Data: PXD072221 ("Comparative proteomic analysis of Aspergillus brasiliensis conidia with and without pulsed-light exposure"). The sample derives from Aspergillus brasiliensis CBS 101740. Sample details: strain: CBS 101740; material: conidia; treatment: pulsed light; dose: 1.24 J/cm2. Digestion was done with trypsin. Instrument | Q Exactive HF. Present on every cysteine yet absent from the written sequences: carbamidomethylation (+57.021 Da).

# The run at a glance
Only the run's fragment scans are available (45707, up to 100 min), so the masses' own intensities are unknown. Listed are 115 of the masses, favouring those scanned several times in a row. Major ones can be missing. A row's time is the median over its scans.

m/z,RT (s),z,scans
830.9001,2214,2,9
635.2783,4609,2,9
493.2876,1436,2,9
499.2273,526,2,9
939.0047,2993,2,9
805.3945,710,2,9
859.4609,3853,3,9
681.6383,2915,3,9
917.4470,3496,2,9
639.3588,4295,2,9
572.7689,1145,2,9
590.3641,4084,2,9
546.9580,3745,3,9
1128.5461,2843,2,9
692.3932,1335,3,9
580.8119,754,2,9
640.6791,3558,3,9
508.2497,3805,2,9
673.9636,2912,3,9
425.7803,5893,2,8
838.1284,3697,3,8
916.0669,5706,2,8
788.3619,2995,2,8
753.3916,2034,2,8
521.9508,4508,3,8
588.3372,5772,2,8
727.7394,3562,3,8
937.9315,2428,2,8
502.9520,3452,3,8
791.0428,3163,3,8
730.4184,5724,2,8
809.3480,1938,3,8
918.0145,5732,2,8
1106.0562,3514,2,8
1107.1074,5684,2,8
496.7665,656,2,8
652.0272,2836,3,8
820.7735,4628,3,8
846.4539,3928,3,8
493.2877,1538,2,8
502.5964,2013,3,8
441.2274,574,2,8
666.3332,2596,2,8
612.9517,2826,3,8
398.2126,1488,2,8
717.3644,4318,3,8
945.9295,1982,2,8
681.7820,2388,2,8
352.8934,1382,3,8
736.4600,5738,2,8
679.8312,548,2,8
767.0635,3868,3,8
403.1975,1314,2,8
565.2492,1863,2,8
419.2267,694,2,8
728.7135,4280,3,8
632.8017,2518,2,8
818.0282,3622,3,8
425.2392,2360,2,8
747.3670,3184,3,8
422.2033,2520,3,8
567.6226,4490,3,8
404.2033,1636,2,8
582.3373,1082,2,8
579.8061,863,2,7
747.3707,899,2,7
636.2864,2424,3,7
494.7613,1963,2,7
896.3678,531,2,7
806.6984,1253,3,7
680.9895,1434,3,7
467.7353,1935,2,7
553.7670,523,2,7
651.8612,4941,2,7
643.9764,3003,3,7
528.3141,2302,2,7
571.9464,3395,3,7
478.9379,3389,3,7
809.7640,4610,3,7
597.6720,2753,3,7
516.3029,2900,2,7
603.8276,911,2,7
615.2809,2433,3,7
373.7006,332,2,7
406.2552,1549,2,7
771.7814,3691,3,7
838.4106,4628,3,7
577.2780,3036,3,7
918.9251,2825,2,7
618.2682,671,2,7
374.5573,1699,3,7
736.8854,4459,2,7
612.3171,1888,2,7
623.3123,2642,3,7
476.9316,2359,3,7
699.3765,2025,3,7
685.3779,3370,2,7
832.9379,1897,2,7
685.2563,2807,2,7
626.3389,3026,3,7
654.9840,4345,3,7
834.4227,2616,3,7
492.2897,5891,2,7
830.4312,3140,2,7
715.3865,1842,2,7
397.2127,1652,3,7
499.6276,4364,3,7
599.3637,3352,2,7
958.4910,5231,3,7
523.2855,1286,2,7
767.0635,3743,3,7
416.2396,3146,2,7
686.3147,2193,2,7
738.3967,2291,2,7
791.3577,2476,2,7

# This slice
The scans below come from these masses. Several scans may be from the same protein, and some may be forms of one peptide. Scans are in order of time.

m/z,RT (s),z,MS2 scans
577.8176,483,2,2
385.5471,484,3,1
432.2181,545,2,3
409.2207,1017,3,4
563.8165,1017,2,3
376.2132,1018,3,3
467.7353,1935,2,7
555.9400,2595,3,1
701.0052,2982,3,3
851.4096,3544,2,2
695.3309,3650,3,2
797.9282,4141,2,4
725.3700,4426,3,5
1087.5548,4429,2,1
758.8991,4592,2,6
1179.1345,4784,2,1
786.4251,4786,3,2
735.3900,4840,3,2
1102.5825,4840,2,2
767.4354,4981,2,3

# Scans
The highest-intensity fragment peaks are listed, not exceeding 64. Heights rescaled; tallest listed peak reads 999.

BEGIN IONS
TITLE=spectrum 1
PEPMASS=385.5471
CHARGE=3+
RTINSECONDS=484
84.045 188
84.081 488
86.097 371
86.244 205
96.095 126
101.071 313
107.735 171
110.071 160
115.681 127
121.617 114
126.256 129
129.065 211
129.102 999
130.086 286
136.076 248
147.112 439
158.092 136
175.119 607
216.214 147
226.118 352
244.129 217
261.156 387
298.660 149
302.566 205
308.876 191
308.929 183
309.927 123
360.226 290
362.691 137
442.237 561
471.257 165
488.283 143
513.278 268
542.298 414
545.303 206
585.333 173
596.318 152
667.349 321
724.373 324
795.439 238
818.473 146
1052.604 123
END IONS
Leading candidate: AGLRDPGQVNK [99%]
Protein: Heme haloperoxidase family profile domain-containing protein (ASPBRDRAFT_192007, A0A1L9UVW2)
Peak identities: 129.102 -> y1-H2O, 442.237 -> internal-GLRD, 84.081 -> immonium K-NH3, 147.112 -> y1, 542.298 -> y10²⁺, 261.156 -> y2, 86.097 -> immonium L/I, 667.349 -> b7, 101.071 -> a2, 360.226 -> y3, 130.086 -> y1-NH3, 513.278 -> b5, 244.129 -> y2-NH3, 129.065 -> b2, 545.303 -> y5, 84.045 -> immonium Q-NH3, 471.257 -> y4-NH3, 488.283 -> y4

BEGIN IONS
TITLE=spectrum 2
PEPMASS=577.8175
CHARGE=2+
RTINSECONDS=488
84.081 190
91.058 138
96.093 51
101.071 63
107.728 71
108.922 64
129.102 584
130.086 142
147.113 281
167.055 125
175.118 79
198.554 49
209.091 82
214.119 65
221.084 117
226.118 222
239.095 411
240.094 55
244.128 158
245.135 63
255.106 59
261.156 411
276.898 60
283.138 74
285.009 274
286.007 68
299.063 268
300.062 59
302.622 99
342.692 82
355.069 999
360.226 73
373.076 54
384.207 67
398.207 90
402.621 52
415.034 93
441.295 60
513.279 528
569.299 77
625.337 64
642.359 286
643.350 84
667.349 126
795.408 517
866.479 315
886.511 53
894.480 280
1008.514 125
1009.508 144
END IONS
Same neutral mass as scan 1, at another charge and at about the same time. Shared peaks include that scan's b5, b7, y1, y2 and y3.
Leading candidate: AGLRDPGQVNK [99%]
Protein: Heme haloperoxidase family profile domain-containing protein (ASPBRDRAFT_192007, A0A1L9UVW2)
Peak identities: 129.102 -> y1-H2O, 513.279 -> b5, 795.408 -> b8, 261.156 -> y2, 866.479 -> a9, 642.359 -> y6, 147.113 -> y1, 894.480 -> b9, 84.081 -> immonium K-NH3, 244.128 -> y2-NH3, 130.086 -> y1-NH3, 667.349 -> b7, 1008.514 -> b10, 398.207 -> b8²⁺, 569.299 -> precursor-NH3²⁺, 283.138 -> internal-PGQ, 360.226 -> y3, 625.337 -> y6-NH3, 101.071 -> a2

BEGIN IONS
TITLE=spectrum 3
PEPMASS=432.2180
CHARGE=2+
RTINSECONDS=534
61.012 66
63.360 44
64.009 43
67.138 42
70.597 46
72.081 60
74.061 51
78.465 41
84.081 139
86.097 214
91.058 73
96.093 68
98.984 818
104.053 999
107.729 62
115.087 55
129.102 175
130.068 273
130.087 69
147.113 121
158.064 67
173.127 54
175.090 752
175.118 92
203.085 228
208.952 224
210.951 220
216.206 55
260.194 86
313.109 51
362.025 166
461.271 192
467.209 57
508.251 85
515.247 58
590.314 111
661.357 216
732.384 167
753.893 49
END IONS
Leading candidate: MAAESNLK [99%]
Protein: aldehyde dehydrogenase (NAD(+)) (ASPBRDRAFT_33923, A0A1L9U790)
Peak identities: 104.053 -> immonium M, 175.090 -> a2, 203.085 -> b2, 661.357 -> y6, 86.097 -> immonium L/I, 461.271 -> y4, 129.102 -> y1-H2O, 732.384 -> y7, 84.081 -> immonium K-NH3, 147.113 -> y1, 590.314 -> y5, 260.194 -> y2, 130.087 -> y1-NH3

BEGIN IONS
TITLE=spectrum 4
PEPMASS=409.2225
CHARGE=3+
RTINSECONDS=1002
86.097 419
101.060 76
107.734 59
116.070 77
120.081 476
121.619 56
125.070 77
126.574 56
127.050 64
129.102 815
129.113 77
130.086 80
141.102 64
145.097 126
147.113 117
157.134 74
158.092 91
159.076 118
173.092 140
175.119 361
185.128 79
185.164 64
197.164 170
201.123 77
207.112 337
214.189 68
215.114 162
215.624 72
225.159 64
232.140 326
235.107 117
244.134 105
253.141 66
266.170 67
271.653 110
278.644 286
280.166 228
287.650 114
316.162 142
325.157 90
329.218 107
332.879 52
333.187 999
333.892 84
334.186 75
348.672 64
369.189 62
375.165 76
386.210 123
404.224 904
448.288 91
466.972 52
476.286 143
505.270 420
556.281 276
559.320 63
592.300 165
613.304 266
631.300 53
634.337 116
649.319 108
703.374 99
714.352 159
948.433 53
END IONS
Leading candidate: KISFTGSTATGR [90%]; KLSFTGSTATGR [5%]
I/L variants: identical fragment masses.
Protein: aldehyde dehydrogenase (NAD(+)) (ASPBRDRAFT_33923, A0A1L9U790)
Peak identities (first sequence): 333.187 -> y3, 404.224 -> y4, 120.081 -> immonium F, 505.270 -> y5, 86.097 -> immonium L/I, 175.119 -> y1, 207.112 -> internal-SF-CO, 232.140 -> y2, 280.166 -> b5-H2O²⁺, 592.300 -> y6, 215.114 -> y2-NH3, 476.286 -> b4, 316.162 -> y3-NH3, 173.092 -> internal-TA, 145.097 -> internal-TA-CO, 386.210 -> y4-H2O, 159.076 -> internal-TG, 235.107 -> internal-SF, 287.650 -> y6-H2O²⁺, 649.319 -> y7, 329.218 -> b3, 244.134 -> y5-H2O²⁺, 703.374 -> b7-H2O, 448.288 -> a4, 158.092 -> y1-NH3, 129.113 -> immonium R, 201.123 -> internal-IS, 214.189 -> a2, 253.141 -> y5²⁺, 225.159 -> b2-NH3, 559.320 -> b5-H2O

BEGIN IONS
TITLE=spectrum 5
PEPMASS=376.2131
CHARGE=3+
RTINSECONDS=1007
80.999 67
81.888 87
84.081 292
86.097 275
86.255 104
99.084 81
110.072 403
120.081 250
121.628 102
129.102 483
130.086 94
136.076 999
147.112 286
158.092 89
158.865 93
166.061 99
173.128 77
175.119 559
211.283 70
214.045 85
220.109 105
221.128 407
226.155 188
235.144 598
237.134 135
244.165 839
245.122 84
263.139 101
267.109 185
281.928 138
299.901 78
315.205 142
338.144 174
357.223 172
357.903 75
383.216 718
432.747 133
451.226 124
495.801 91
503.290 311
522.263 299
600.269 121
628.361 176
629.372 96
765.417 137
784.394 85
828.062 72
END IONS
Leading candidate: VYVHEAIAPK [99%]
Protein: aldehyde dehydrogenase (NAD(+)) (ASPBRDRAFT_33923, A0A1L9U790)
Peak identities: 136.076 -> immonium Y, 244.165 -> y2, 383.216 -> y7²⁺, 235.144 -> a2, 129.102 -> y1-H2O, 110.072 -> immonium H, 84.081 -> immonium K-NH3, 147.112 -> y1, 86.097 -> immonium L/I, 226.155 -> y2-H2O, 267.109 -> internal-HE, 628.361 -> y6, 338.144 -> internal-HEA, 315.205 -> y3, 765.417 -> y7, 237.134 -> internal-VH, 432.747 -> y8²⁺, 451.226 -> internal-HEAI, 263.139 -> b2, 130.086 -> y1-NH3

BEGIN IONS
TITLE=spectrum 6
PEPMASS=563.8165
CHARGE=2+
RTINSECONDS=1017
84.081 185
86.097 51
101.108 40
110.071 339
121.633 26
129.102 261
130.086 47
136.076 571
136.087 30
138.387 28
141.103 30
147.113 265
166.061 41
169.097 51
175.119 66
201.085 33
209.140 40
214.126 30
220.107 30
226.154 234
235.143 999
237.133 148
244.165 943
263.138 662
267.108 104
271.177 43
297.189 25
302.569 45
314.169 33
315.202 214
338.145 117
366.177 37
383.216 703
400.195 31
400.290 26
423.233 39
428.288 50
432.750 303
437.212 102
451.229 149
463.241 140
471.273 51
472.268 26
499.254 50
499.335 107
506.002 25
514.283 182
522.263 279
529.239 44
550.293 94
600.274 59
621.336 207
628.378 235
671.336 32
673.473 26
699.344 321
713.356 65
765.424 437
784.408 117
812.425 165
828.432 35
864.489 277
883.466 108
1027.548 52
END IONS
Same neutral mass as scan 5, in a different charge state and at about the same time. Shared peaks include scan 5's b2, y1, y2, y3, y7, y7²⁺ and y8²⁺.
Leading candidate: VYVHEAIAPK [99%]
Protein: aldehyde dehydrogenase (NAD(+)) (ASPBRDRAFT_33923, A0A1L9U790)
Peak identities: 235.143 -> a2, 244.165 -> y2, 383.216 -> y7²⁺, 263.138 -> b2, 136.076 -> immonium Y, 765.424 -> y7, 110.071 -> immonium H, 699.344 -> b6, 432.750 -> y8²⁺, 864.489 -> y8, 147.113 -> y1, 129.102 -> y1-H2O, 226.154 -> y2-H2O, 315.202 -> y3, 84.081 -> immonium K-NH3, 514.283 -> y9²⁺, 812.425 -> b7, 451.229 -> internal-HEAI, 237.133 -> internal-VH, 338.145 -> internal-HEA, 883.466 -> b8, 267.108 -> internal-HE, 437.212 -> internal-VHEA, 1027.548 -> y9, 86.097 -> immonium L/I, 169.097 -> internal-AP, 428.288 -> y4, 130.086 -> y1-NH3, 529.239 -> internal-YVHE, 101.108 -> immonium K, 209.140 -> internal-VH-CO, 366.177 -> internal-VHE, 314.169 -> internal-EAI, 201.085 -> internal-EA, 400.195 -> internal-YVH, 141.103 -> internal-AP-CO

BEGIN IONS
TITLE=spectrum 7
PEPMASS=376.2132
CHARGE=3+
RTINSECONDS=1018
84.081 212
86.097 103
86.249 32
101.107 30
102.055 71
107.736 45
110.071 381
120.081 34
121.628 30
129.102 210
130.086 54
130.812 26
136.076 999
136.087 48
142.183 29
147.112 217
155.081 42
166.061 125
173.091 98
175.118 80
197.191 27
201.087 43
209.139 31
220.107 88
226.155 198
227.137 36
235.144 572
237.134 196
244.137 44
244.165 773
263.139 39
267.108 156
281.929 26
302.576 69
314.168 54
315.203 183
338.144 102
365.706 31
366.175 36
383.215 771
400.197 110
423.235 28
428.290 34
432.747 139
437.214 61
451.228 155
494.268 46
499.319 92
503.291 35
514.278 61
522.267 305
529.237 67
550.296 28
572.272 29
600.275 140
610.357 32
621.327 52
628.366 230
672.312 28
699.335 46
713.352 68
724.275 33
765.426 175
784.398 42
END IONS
The same precursor as scan 5 and at about the same time. The peaks in common include that scan's b2, y1, y2, y3, y6, y7, y7²⁺ and y8²⁺.
Leading candidate: VYVHEAIAPK [99%]
Protein: aldehyde dehydrogenase (NAD(+)) (ASPBRDRAFT_33923, A0A1L9U790)
Peak identities: 136.076 -> immonium Y, 244.165 -> y2, 383.215 -> y7²⁺, 235.144 -> a2, 110.071 -> immonium H, 628.366 -> y6, 147.112 -> y1, 84.081 -> immonium K-NH3, 129.102 -> y1-H2O, 226.155 -> y2-H2O, 237.134 -> internal-VH, 315.203 -> y3, 765.426 -> y7, 267.108 -> internal-HE, 451.228 -> internal-HEAI, 432.747 -> y8²⁺, 400.197 -> internal-YVH, 86.097 -> immonium L/I, 338.144 -> internal-HEA, 173.091 -> internal-EA-CO, 499.319 -> y5, 102.055 -> immonium E, 529.237 -> internal-YVHE, 437.214 -> internal-VHEA, 514.278 -> y9²⁺, 314.168 -> internal-EAI, 130.086 -> y1-NH3, 699.335 -> b6, 201.087 -> internal-EA, 263.139 -> b2, 227.137 -> y2-NH3, 366.175 -> internal-VHE, 428.290 -> y4, 610.357 -> y6-H2O, 209.139 -> internal-VH-CO, 101.107 -> immonium K

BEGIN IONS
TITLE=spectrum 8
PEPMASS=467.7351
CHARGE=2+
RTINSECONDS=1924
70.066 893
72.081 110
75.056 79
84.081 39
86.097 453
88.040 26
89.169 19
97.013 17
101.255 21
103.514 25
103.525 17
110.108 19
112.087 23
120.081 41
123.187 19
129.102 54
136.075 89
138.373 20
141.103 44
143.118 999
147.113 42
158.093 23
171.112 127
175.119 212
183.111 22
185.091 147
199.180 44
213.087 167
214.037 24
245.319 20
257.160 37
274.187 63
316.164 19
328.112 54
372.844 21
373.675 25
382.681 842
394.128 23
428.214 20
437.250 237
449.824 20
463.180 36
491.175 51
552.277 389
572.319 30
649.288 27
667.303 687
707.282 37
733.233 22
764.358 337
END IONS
Leading candidate: GIPDDYVR [99%]
Protein: Heme haloperoxidase family profile domain-containing protein (ASPBRDRAFT_192007, A0A1L9UVW2)
Peak identities: 143.118 -> a2, 70.066 -> immonium P, 382.681 -> y6²⁺, 667.303 -> y5, 86.097 -> immonium L/I, 552.277 -> y4, 764.358 -> y6, 437.250 -> y3, 175.119 -> y1, 213.087 -> internal-PD, 185.091 -> internal-PD-CO, 171.112 -> b2, 72.081 -> immonium V, 136.075 -> immonium Y, 274.187 -> y2, 328.112 -> internal-PDD, 491.175 -> internal-PDDY, 257.160 -> y2-NH3, 649.288 -> y5-H2O, 88.040 -> immonium D, 373.675 -> y6-H2O²⁺, 112.087 -> immonium R-NH3, 158.093 -> y1-NH3

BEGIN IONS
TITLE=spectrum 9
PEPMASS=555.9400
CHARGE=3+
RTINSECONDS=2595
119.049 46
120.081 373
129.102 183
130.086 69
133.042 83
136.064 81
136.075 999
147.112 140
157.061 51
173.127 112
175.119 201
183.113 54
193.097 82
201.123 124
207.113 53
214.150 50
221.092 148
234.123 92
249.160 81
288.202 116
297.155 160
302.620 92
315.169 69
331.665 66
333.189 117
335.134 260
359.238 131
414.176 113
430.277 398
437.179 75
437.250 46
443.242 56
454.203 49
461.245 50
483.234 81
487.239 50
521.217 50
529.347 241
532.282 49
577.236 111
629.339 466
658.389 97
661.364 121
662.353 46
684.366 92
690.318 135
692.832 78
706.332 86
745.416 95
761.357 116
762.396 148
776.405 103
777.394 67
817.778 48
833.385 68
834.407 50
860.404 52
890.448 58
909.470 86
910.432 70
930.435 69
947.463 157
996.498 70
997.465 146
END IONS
Leading candidate: FEHYIACSEVAALR [99%]
Protein: Heme haloperoxidase family profile domain-containing protein (ASPBRDRAFT_192007, A0A1L9UVW2)
Peak identities: 136.075 -> immonium Y, 430.277 -> y4, 120.081 -> immonium F, 529.347 -> y5, 175.119 -> y1, 690.318 -> b5, 359.238 -> y3, 761.357 -> b6, 288.202 -> y2, 414.176 -> b3, 577.236 -> b4, 658.389 -> y6, 745.416 -> y7, 133.042 -> immonium C(cam)

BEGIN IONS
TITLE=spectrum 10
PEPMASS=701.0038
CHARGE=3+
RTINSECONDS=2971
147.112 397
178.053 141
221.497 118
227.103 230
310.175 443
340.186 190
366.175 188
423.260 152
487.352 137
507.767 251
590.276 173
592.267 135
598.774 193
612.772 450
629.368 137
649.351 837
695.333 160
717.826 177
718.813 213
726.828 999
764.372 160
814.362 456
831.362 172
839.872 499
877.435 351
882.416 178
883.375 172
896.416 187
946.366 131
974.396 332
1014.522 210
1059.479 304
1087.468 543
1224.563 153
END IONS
Leading candidate: QDRELGDCIHLDPELYK [99%]
Protein: Heme haloperoxidase family profile domain-containing protein (ASPBRDRAFT_192007, A0A1L9UVW2)
Peak identities: 726.828 -> b12²⁺, 649.351 -> y5, 1087.468 -> b9, 839.872 -> b14²⁺, 814.362 -> b7, 612.772 -> b10²⁺, 310.175 -> y2, 147.112 -> y1, 974.396 -> b8, 1059.479 -> a9, 507.767 -> y8²⁺, 227.103 -> internal-PE, 1014.522 -> y8, 340.186 -> internal-PEL, 366.175 -> internal-HLD, 896.416 -> b15²⁺, 717.826 -> b12-H2O²⁺, 831.362 -> b14-NH3²⁺, 695.333 -> precursor-NH3³⁺, 764.372 -> y6, 423.260 -> y3

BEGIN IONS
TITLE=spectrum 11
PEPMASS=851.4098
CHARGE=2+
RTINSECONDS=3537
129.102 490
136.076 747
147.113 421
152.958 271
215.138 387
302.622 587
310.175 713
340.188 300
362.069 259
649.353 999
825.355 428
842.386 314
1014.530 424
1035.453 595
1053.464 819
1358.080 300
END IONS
Against scan 10, the neutral mass is about 399.18 Da lighter. The peaks in common include scan 10's y1, y2, y5 and y8.
Leading candidate: ELGDCIHLDPELYK [90%]
Protein: Heme haloperoxidase family profile domain-containing protein (ASPBRDRAFT_192007, A0A1L9UVW2)
Peak identities: 649.353 -> y5, 1053.464 -> b9, 136.076 -> immonium Y, 310.175 -> y2, 1035.453 -> b9-H2O, 129.102 -> y1-H2O, 825.355 -> b7, 1014.530 -> y8, 147.113 -> y1, 215.138 -> a2, 340.188 -> internal-PEL

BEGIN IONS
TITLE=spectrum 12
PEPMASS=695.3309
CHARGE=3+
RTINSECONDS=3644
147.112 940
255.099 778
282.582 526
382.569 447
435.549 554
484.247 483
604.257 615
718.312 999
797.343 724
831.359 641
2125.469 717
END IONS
Against scan 10, the neutral mass is about 17.02 Da lighter. Recurring here: scan 10's y1. Shifted by that mass, divided by the ion's charge: that scan's b7 to 797.343, b10²⁺ to 604.257, b12²⁺ to 718.312, b14²⁺ to 831.359.
Leading candidate: [Gln->pyro-Glu]-QDRELGDCIHLDPELYK [90%]
Protein: Heme haloperoxidase family profile domain-containing protein (ASPBRDRAFT_192007, A0A1L9UVW2)
Peak identities: 718.312 -> b12²⁺, 147.112 -> y1, 797.343 -> b7, 831.359 -> b14²⁺, 604.257 -> b10²⁺

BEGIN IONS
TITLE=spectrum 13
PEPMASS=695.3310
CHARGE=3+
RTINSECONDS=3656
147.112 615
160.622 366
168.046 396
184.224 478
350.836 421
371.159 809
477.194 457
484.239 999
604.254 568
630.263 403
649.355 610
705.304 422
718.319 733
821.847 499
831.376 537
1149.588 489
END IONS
The same precursor as scan 12 and at about the same time. Shared peaks include that scan's b10²⁺, b12²⁺, b14²⁺ and y1.
Leading candidate: [Gln->pyro-Glu]-QDRELGDCIHLDPELYK [90%]
Protein: Heme haloperoxidase family profile domain-containing protein (ASPBRDRAFT_192007, A0A1L9UVW2)
Peak identities: 718.319 -> b12²⁺, 147.112 -> y1, 649.355 -> y5, 604.254 -> b10²⁺, 831.376 -> b14²⁺

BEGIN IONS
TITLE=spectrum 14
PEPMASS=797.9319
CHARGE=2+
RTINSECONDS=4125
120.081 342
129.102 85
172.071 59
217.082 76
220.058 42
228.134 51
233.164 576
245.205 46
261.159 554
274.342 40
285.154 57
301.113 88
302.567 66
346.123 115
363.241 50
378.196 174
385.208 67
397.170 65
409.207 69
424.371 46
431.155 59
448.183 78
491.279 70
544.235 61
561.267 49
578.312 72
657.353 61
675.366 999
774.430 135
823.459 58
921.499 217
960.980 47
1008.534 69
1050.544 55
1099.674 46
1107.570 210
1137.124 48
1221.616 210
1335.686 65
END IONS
Leading candidate: LFINGEFVPSISGSK [90%]
Protein: aldehyde dehydrogenase (NAD(+)) (ASPBRDRAFT_33923, A0A1L9U790)
Peak identities: 675.366 -> y7, 233.164 -> a2, 261.159 -> b2, 120.081 -> immonium F, 921.499 -> y9, 1221.616 -> y12, 1107.570 -> y11, 378.196 -> y4, 774.430 -> y8, 301.113 -> internal-NGE, 129.102 -> y1-H2O, 448.183 -> internal-NGEF, 578.312 -> y6, 491.279 -> y5, 385.208 -> internal-PSIS, 657.353 -> y7-H2O, 172.071 -> internal-NG, 285.154 -> internal-ING, 1050.544 -> y10, 228.134 -> internal-IN

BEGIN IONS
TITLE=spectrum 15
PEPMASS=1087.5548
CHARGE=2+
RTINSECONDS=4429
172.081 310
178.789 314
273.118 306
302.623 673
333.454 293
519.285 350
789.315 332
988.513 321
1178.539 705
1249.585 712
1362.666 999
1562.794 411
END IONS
Leading candidate: AVPAAAMSILANSGQICVASSR [60%]
Protein: aldehyde dehydrogenase (NAD(+)) (ASPBRDRAFT_33923, A0A1L9U790), if the peptide is right
Peak identities: 1362.666 -> y13, 1249.585 -> y12, 1178.539 -> y11, 1562.794 -> y15, 519.285 -> y5, 273.118 -> internal-ANS

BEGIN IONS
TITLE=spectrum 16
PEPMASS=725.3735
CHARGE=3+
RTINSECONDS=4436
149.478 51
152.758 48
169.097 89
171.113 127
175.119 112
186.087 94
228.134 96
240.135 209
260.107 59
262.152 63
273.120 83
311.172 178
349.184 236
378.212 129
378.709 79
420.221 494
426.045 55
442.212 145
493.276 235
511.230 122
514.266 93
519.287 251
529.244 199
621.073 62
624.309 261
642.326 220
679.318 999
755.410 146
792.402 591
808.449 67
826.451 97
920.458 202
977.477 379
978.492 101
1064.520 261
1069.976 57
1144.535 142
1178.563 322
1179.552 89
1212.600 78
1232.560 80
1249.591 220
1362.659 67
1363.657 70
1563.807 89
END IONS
Leading candidate: AVPAAAMSILANSGQICVASSR [99%]
Protein: aldehyde dehydrogenase (NAD(+)) (ASPBRDRAFT_33923, A0A1L9U790)
Peak identities: 679.318 -> y6, 792.402 -> y7, 420.221 -> y4, 977.477 -> y9, 1178.563 -> y11, 1064.520 -> y10, 519.287 -> y5, 349.184 -> y3, 1249.591 -> y12, 240.135 -> internal-PAA, 920.458 -> y8, 529.244 -> internal-PAAAMS, 311.172 -> internal-PAAA, 442.212 -> internal-PAAAM, 171.113 -> b2, 175.119 -> y1, 186.087 -> internal-AN, 169.097 -> internal-PA, 273.120 -> internal-ANS, 1232.560 -> y12-NH3, 1363.657 -> y13 13C, 1362.659 -> y13, 262.152 -> y2, 260.107 -> internal-CV

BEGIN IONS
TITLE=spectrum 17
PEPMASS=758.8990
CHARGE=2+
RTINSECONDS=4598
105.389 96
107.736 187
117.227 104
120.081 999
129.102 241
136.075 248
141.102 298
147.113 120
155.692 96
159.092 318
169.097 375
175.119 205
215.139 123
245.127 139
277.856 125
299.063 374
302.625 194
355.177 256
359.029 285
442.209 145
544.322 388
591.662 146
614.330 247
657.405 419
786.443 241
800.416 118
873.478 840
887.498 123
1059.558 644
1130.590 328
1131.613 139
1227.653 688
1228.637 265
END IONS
Leading candidate: AAFPAWSELGALQR [99%]
Protein: aldehyde dehydrogenase (NAD(+)) (ASPBRDRAFT_33923, A0A1L9U790)
Peak identities: 120.081 -> immonium F, 873.478 -> y8, 1227.653 -> y11, 1059.558 -> y9, 657.405 -> y6, 544.322 -> y5, 169.097 -> internal-PA, 1130.590 -> y10, 159.092 -> immonium W, 141.102 -> internal-PA-CO, 355.177 -> internal-PAW, 614.330 -> y11²⁺, 786.443 -> y7, 175.119 -> y1, 442.209 -> internal-PAWS, 245.127 -> internal-FP

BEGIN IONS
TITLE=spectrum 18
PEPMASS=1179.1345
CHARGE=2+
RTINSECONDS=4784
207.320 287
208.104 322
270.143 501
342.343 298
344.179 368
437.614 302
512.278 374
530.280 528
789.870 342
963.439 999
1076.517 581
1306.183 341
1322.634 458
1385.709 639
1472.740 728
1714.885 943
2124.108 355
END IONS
Leading candidate: SVTLELGGKSPLVIWDDADLTK [90%]
Protein: aldehyde dehydrogenase (NAD(+)) (ASPBRDRAFT_33923, A0A1L9U790)
Peak identities: 963.439 -> y8, 1714.885 -> y16, 1472.740 -> y13, 1385.709 -> y12, 1076.517 -> y9, 530.280 -> b5, 270.143 -> b3-H2O, 512.278 -> b5-H2O, 344.179 -> internal-TLE

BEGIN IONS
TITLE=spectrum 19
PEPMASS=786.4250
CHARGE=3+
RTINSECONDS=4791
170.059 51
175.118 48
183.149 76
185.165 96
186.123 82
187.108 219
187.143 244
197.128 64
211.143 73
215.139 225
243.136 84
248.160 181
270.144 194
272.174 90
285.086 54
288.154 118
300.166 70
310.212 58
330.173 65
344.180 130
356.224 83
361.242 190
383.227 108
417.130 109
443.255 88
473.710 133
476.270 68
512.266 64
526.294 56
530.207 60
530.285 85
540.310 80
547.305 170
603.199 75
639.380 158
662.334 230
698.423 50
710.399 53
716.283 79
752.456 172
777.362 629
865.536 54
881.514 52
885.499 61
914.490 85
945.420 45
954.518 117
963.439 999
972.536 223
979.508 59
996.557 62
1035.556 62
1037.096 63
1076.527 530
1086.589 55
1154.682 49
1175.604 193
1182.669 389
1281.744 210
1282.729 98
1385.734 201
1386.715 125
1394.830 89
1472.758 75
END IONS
Same neutral mass as scan 18, in a different charge state and at about the same time. Shared peaks include that scan's b5, y8, y9, y12 and y13.
Leading candidate: SVTLELGGKSPLVIWDDADLTK [99%]
Protein: aldehyde dehydrogenase (NAD(+)) (ASPBRDRAFT_33923, A0A1L9U790)
Peak identities: 963.439 -> y8, 777.362 -> y7, 1076.527 -> y9, 1182.669 -> b12, 187.143 -> internal-TL-CO, 662.334 -> y6, 215.139 -> internal-TL, 972.536 -> b10, 187.108 -> b2, 1281.744 -> b13, 1385.734 -> y12, 270.144 -> b3-H2O, 1175.604 -> y10, 361.242 -> y3, 248.160 -> y2, 547.305 -> y5, 473.710 -> y8-NH3²⁺, 344.180 -> internal-TLE, 288.154 -> b3, 954.518 -> b10-H2O, 383.227 -> b4-H2O, 1394.830 -> b14, 443.255 -> b9²⁺, 530.285 -> b5, 914.490 -> y17²⁺, 243.136 -> internal-LE, 186.123 -> internal-GK, 183.149 -> internal-PL-CO, 1472.758 -> y13, 211.143 -> internal-PL, 476.270 -> y4, 512.266 -> b5-H2O, 197.128 -> internal-TL-H2O, 1035.556 -> y19²⁺, 885.499 -> b9, 310.212 -> internal-PLV, 526.294 -> b11-H2O²⁺, 1154.682 -> a12, 945.420 -> y8-H2O

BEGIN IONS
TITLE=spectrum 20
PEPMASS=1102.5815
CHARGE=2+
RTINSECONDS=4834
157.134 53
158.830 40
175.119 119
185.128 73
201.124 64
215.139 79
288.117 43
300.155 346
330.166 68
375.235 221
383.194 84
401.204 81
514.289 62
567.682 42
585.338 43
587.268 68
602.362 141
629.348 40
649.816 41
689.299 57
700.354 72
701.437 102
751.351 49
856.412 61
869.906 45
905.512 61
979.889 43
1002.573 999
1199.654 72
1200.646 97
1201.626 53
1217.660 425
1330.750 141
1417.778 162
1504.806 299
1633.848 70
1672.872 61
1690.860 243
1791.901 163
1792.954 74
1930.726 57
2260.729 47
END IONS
Leading candidate: ALDITGESSLNTPGFVNISLR [99%]
Protein: aldehyde dehydrogenase (NAD(+)) (ASPBRDRAFT_33923, A0A1L9U790)
Peak identities: 1002.573 -> y9, 1217.660 -> y11, 300.155 -> b3, 1504.806 -> y14, 1690.860 -> y16, 375.235 -> y3, 1791.901 -> y17, 1417.778 -> y13, 602.362 -> y5, 1330.750 -> y12, 175.119 -> y1, 701.437 -> y6, 1200.646 -> y11-NH3, 401.204 -> internal-ITGE, 215.139 -> internal-IT, 185.128 -> b2, 1199.654 -> y11-H2O, 700.354 -> b7, 1633.848 -> y15, 330.166 -> internal-DIT, 201.124 -> internal-SL, 514.289 -> b5, 856.412 -> b9-H2O, 905.512 -> y8, 1672.872 -> y16-H2O, 157.134 -> a2, 585.338 -> y5-NH3, 288.117 -> internal-TGE

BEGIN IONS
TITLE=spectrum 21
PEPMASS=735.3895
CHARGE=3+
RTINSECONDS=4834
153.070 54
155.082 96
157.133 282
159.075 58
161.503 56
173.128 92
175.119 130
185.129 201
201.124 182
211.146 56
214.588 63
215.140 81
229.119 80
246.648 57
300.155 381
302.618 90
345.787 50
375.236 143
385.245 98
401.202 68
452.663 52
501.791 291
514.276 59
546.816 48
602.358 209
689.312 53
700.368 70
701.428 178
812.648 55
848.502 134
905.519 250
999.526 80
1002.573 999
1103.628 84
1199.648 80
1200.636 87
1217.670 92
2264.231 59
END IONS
The same neutral mass as scan 20, at another charge and at about the same time. Recurring here: scan 20's b3, y1, y3, y5, y6, y8, y9 and y11.
Leading candidate: ALDITGESSLNTPGFVNISLR [99%]
Protein: aldehyde dehydrogenase (NAD(+)) (ASPBRDRAFT_33923, A0A1L9U790)
Peak identities: 1002.573 -> y9, 300.155 -> b3, 501.791 -> y9²⁺, 157.133 -> a2, 905.519 -> y8, 602.358 -> y5, 185.129 -> b2, 201.124 -> internal-SL, 701.428 -> y6, 375.236 -> y3, 848.502 -> y7, 175.119 -> y1, 155.082 -> internal-PG, 173.128 -> internal-SL-CO, 1217.670 -> y11, 1200.636 -> y11-NH3, 1103.628 -> y10, 215.140 -> internal-IT, 1199.648 -> y11-H2O, 229.119 -> internal-LD, 401.202 -> internal-ITGE, 159.075 -> internal-TG

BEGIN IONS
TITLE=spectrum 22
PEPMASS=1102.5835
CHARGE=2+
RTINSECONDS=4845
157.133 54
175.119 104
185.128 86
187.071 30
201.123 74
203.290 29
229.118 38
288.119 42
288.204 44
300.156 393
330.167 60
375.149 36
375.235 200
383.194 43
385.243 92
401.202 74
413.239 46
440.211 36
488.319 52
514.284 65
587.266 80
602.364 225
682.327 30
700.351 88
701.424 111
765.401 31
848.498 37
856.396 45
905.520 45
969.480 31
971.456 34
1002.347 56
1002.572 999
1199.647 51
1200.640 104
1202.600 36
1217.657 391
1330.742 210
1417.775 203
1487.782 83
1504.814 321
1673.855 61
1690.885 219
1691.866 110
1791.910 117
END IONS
Same precursor as scan 20 and at about the same time. Shared peaks include that scan's y8, y9, y11, y12, y13, y14, y16 and y17.
Leading candidate: ALDITGESSLNTPGFVNISLR [99%]
Protein: aldehyde dehydrogenase (NAD(+)) (ASPBRDRAFT_33923, A0A1L9U790)
Peak identities: 1002.572 -> y9, 300.156 -> b3, 1217.657 -> y11, 1504.814 -> y14, 602.364 -> y5, 1690.885 -> y16, 1330.742 -> y12, 1417.775 -> y13, 375.235 -> y3, 1791.910 -> y17, 701.424 -> y6, 1200.640 -> y11-NH3, 175.119 -> y1, 385.243 -> a4, 700.351 -> b7, 185.128 -> b2, 1487.782 -> y14-NH3, 201.123 -> internal-SL, 401.202 -> internal-ITGE, 514.284 -> b5, 1673.855 -> y16-NH3, 330.167 -> internal-DIT, 157.133 -> a2, 488.319 -> y4, 1199.647 -> y11-H2O, 413.239 -> b4, 905.520 -> y8, 856.396 -> b9-H2O, 288.204 -> y2, 288.119 -> internal-TGE, 229.118 -> internal-LD, 848.498 -> y7, 1202.600 -> b12, 375.149 -> internal-TGES, 969.480 -> b10-H2O, 187.071 -> internal-GE

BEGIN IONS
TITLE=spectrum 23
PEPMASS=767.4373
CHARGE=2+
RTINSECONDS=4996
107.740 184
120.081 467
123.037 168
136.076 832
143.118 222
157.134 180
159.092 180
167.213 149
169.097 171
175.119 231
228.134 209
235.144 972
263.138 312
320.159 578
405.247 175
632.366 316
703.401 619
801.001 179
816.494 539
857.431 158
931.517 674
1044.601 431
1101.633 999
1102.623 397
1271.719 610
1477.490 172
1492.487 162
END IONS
Leading candidate: YVGLGLDIASALVSR [99%]
Protein: Heme haloperoxidase family profile domain-containing protein (ASPBRDRAFT_192007, A0A1L9UVW2)
Peak identities: 1101.633 -> y11, 235.144 -> a2, 136.076 -> immonium Y, 931.517 -> y9, 703.401 -> y7, 1271.719 -> y13, 320.159 -> b3, 816.494 -> y8, 1044.601 -> y10, 632.366 -> y6, 263.138 -> b2, 175.119 -> y1, 228.134 -> internal-GLG

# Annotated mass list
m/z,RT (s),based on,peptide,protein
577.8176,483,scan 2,AGLRDPGQVNK,Heme haloperoxidase family profile domain-containing protein (A0A1L9UVW2)
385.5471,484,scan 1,AGLRDPGQVNK,Heme haloperoxidase family profile domain-containing protein (A0A1L9UVW2)
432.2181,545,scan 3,MAAESNLK,aldehyde dehydrogenase (NAD(+)) (A0A1L9U790)
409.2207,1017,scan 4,KISFTGSTATGR,aldehyde dehydrogenase (NAD(+)) (A0A1L9U790)
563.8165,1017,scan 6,VYVHEAIAPK,aldehyde dehydrogenase (NAD(+)) (A0A1L9U790)
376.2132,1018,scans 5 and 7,VYVHEAIAPK,aldehyde dehydrogenase (NAD(+)) (A0A1L9U790)
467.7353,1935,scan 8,GIPDDYVR,Heme haloperoxidase family profile domain-containing protein (A0A1L9UVW2)
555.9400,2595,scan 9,FEHYIACSEVAALR,Heme haloperoxidase family profile domain-containing protein (A0A1L9UVW2)
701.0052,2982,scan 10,QDRELGDCIHLDPELYK,Heme haloperoxidase family profile domain-containing protein (A0A1L9UVW2)
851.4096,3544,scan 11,ELGDCIHLDPELYK,Heme haloperoxidase family profile domain-containing protein (A0A1L9UVW2)
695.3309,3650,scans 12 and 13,[Gln->pyro-Glu]-QDRELGDCIHLDPELYK,Heme haloperoxidase family profile domain-containing protein (A0A1L9UVW2)
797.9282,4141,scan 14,LFINGEFVPSISGSK,aldehyde dehydrogenase (NAD(+)) (A0A1L9U790)
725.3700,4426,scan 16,AVPAAAMSILANSGQICVASSR,aldehyde dehydrogenase (NAD(+)) (A0A1L9U790)
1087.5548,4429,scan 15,AVPAAAMSILANSGQICVASSR (uncertain),"aldehyde dehydrogenase (NAD(+)) (A0A1L9U790), if the peptide is right"
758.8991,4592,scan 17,AAFPAWSELGALQR,aldehyde dehydrogenase (NAD(+)) (A0A1L9U790)
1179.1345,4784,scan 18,SVTLELGGKSPLVIWDDADLTK,aldehyde dehydrogenase (NAD(+)) (A0A1L9U790)
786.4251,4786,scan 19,SVTLELGGKSPLVIWDDADLTK,aldehyde dehydrogenase (NAD(+)) (A0A1L9U790)
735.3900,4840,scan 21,ALDITGESSLNTPGFVNISLR,aldehyde dehydrogenase (NAD(+)) (A0A1L9U790)
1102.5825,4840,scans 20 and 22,ALDITGESSLNTPGFVNISLR,aldehyde dehydrogenase (NAD(+)) (A0A1L9U790)
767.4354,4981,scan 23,YVGLGLDIASALVSR,Heme haloperoxidase family profile domain-containing protein (A0A1L9UVW2)

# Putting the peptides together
- Scans 1, 2, 8, 9, 10, 11, 12, 13 and 23: 6 peptides of Heme haloperoxidase family profile domain-containing protein (ASPBRDRAFT_192007, A0A1L9UVW2). These scans cover residues 50-64, 83-93, 119-135, 174-187 and 197-204 of its 244 residues.
- Scans 3, 4, 5, 6, 7, 14, 16, 17, 18, 19, 20, 21 and 22: 8 peptides of aldehyde dehydrogenase (NAD(+)) (ASPBRDRAFT_33923, A0A1L9U790). These scans cover residues 19-33, 65-78, 128-148, 232-243 and 248-309 of its 489 residues. Scan 15 may belong here too.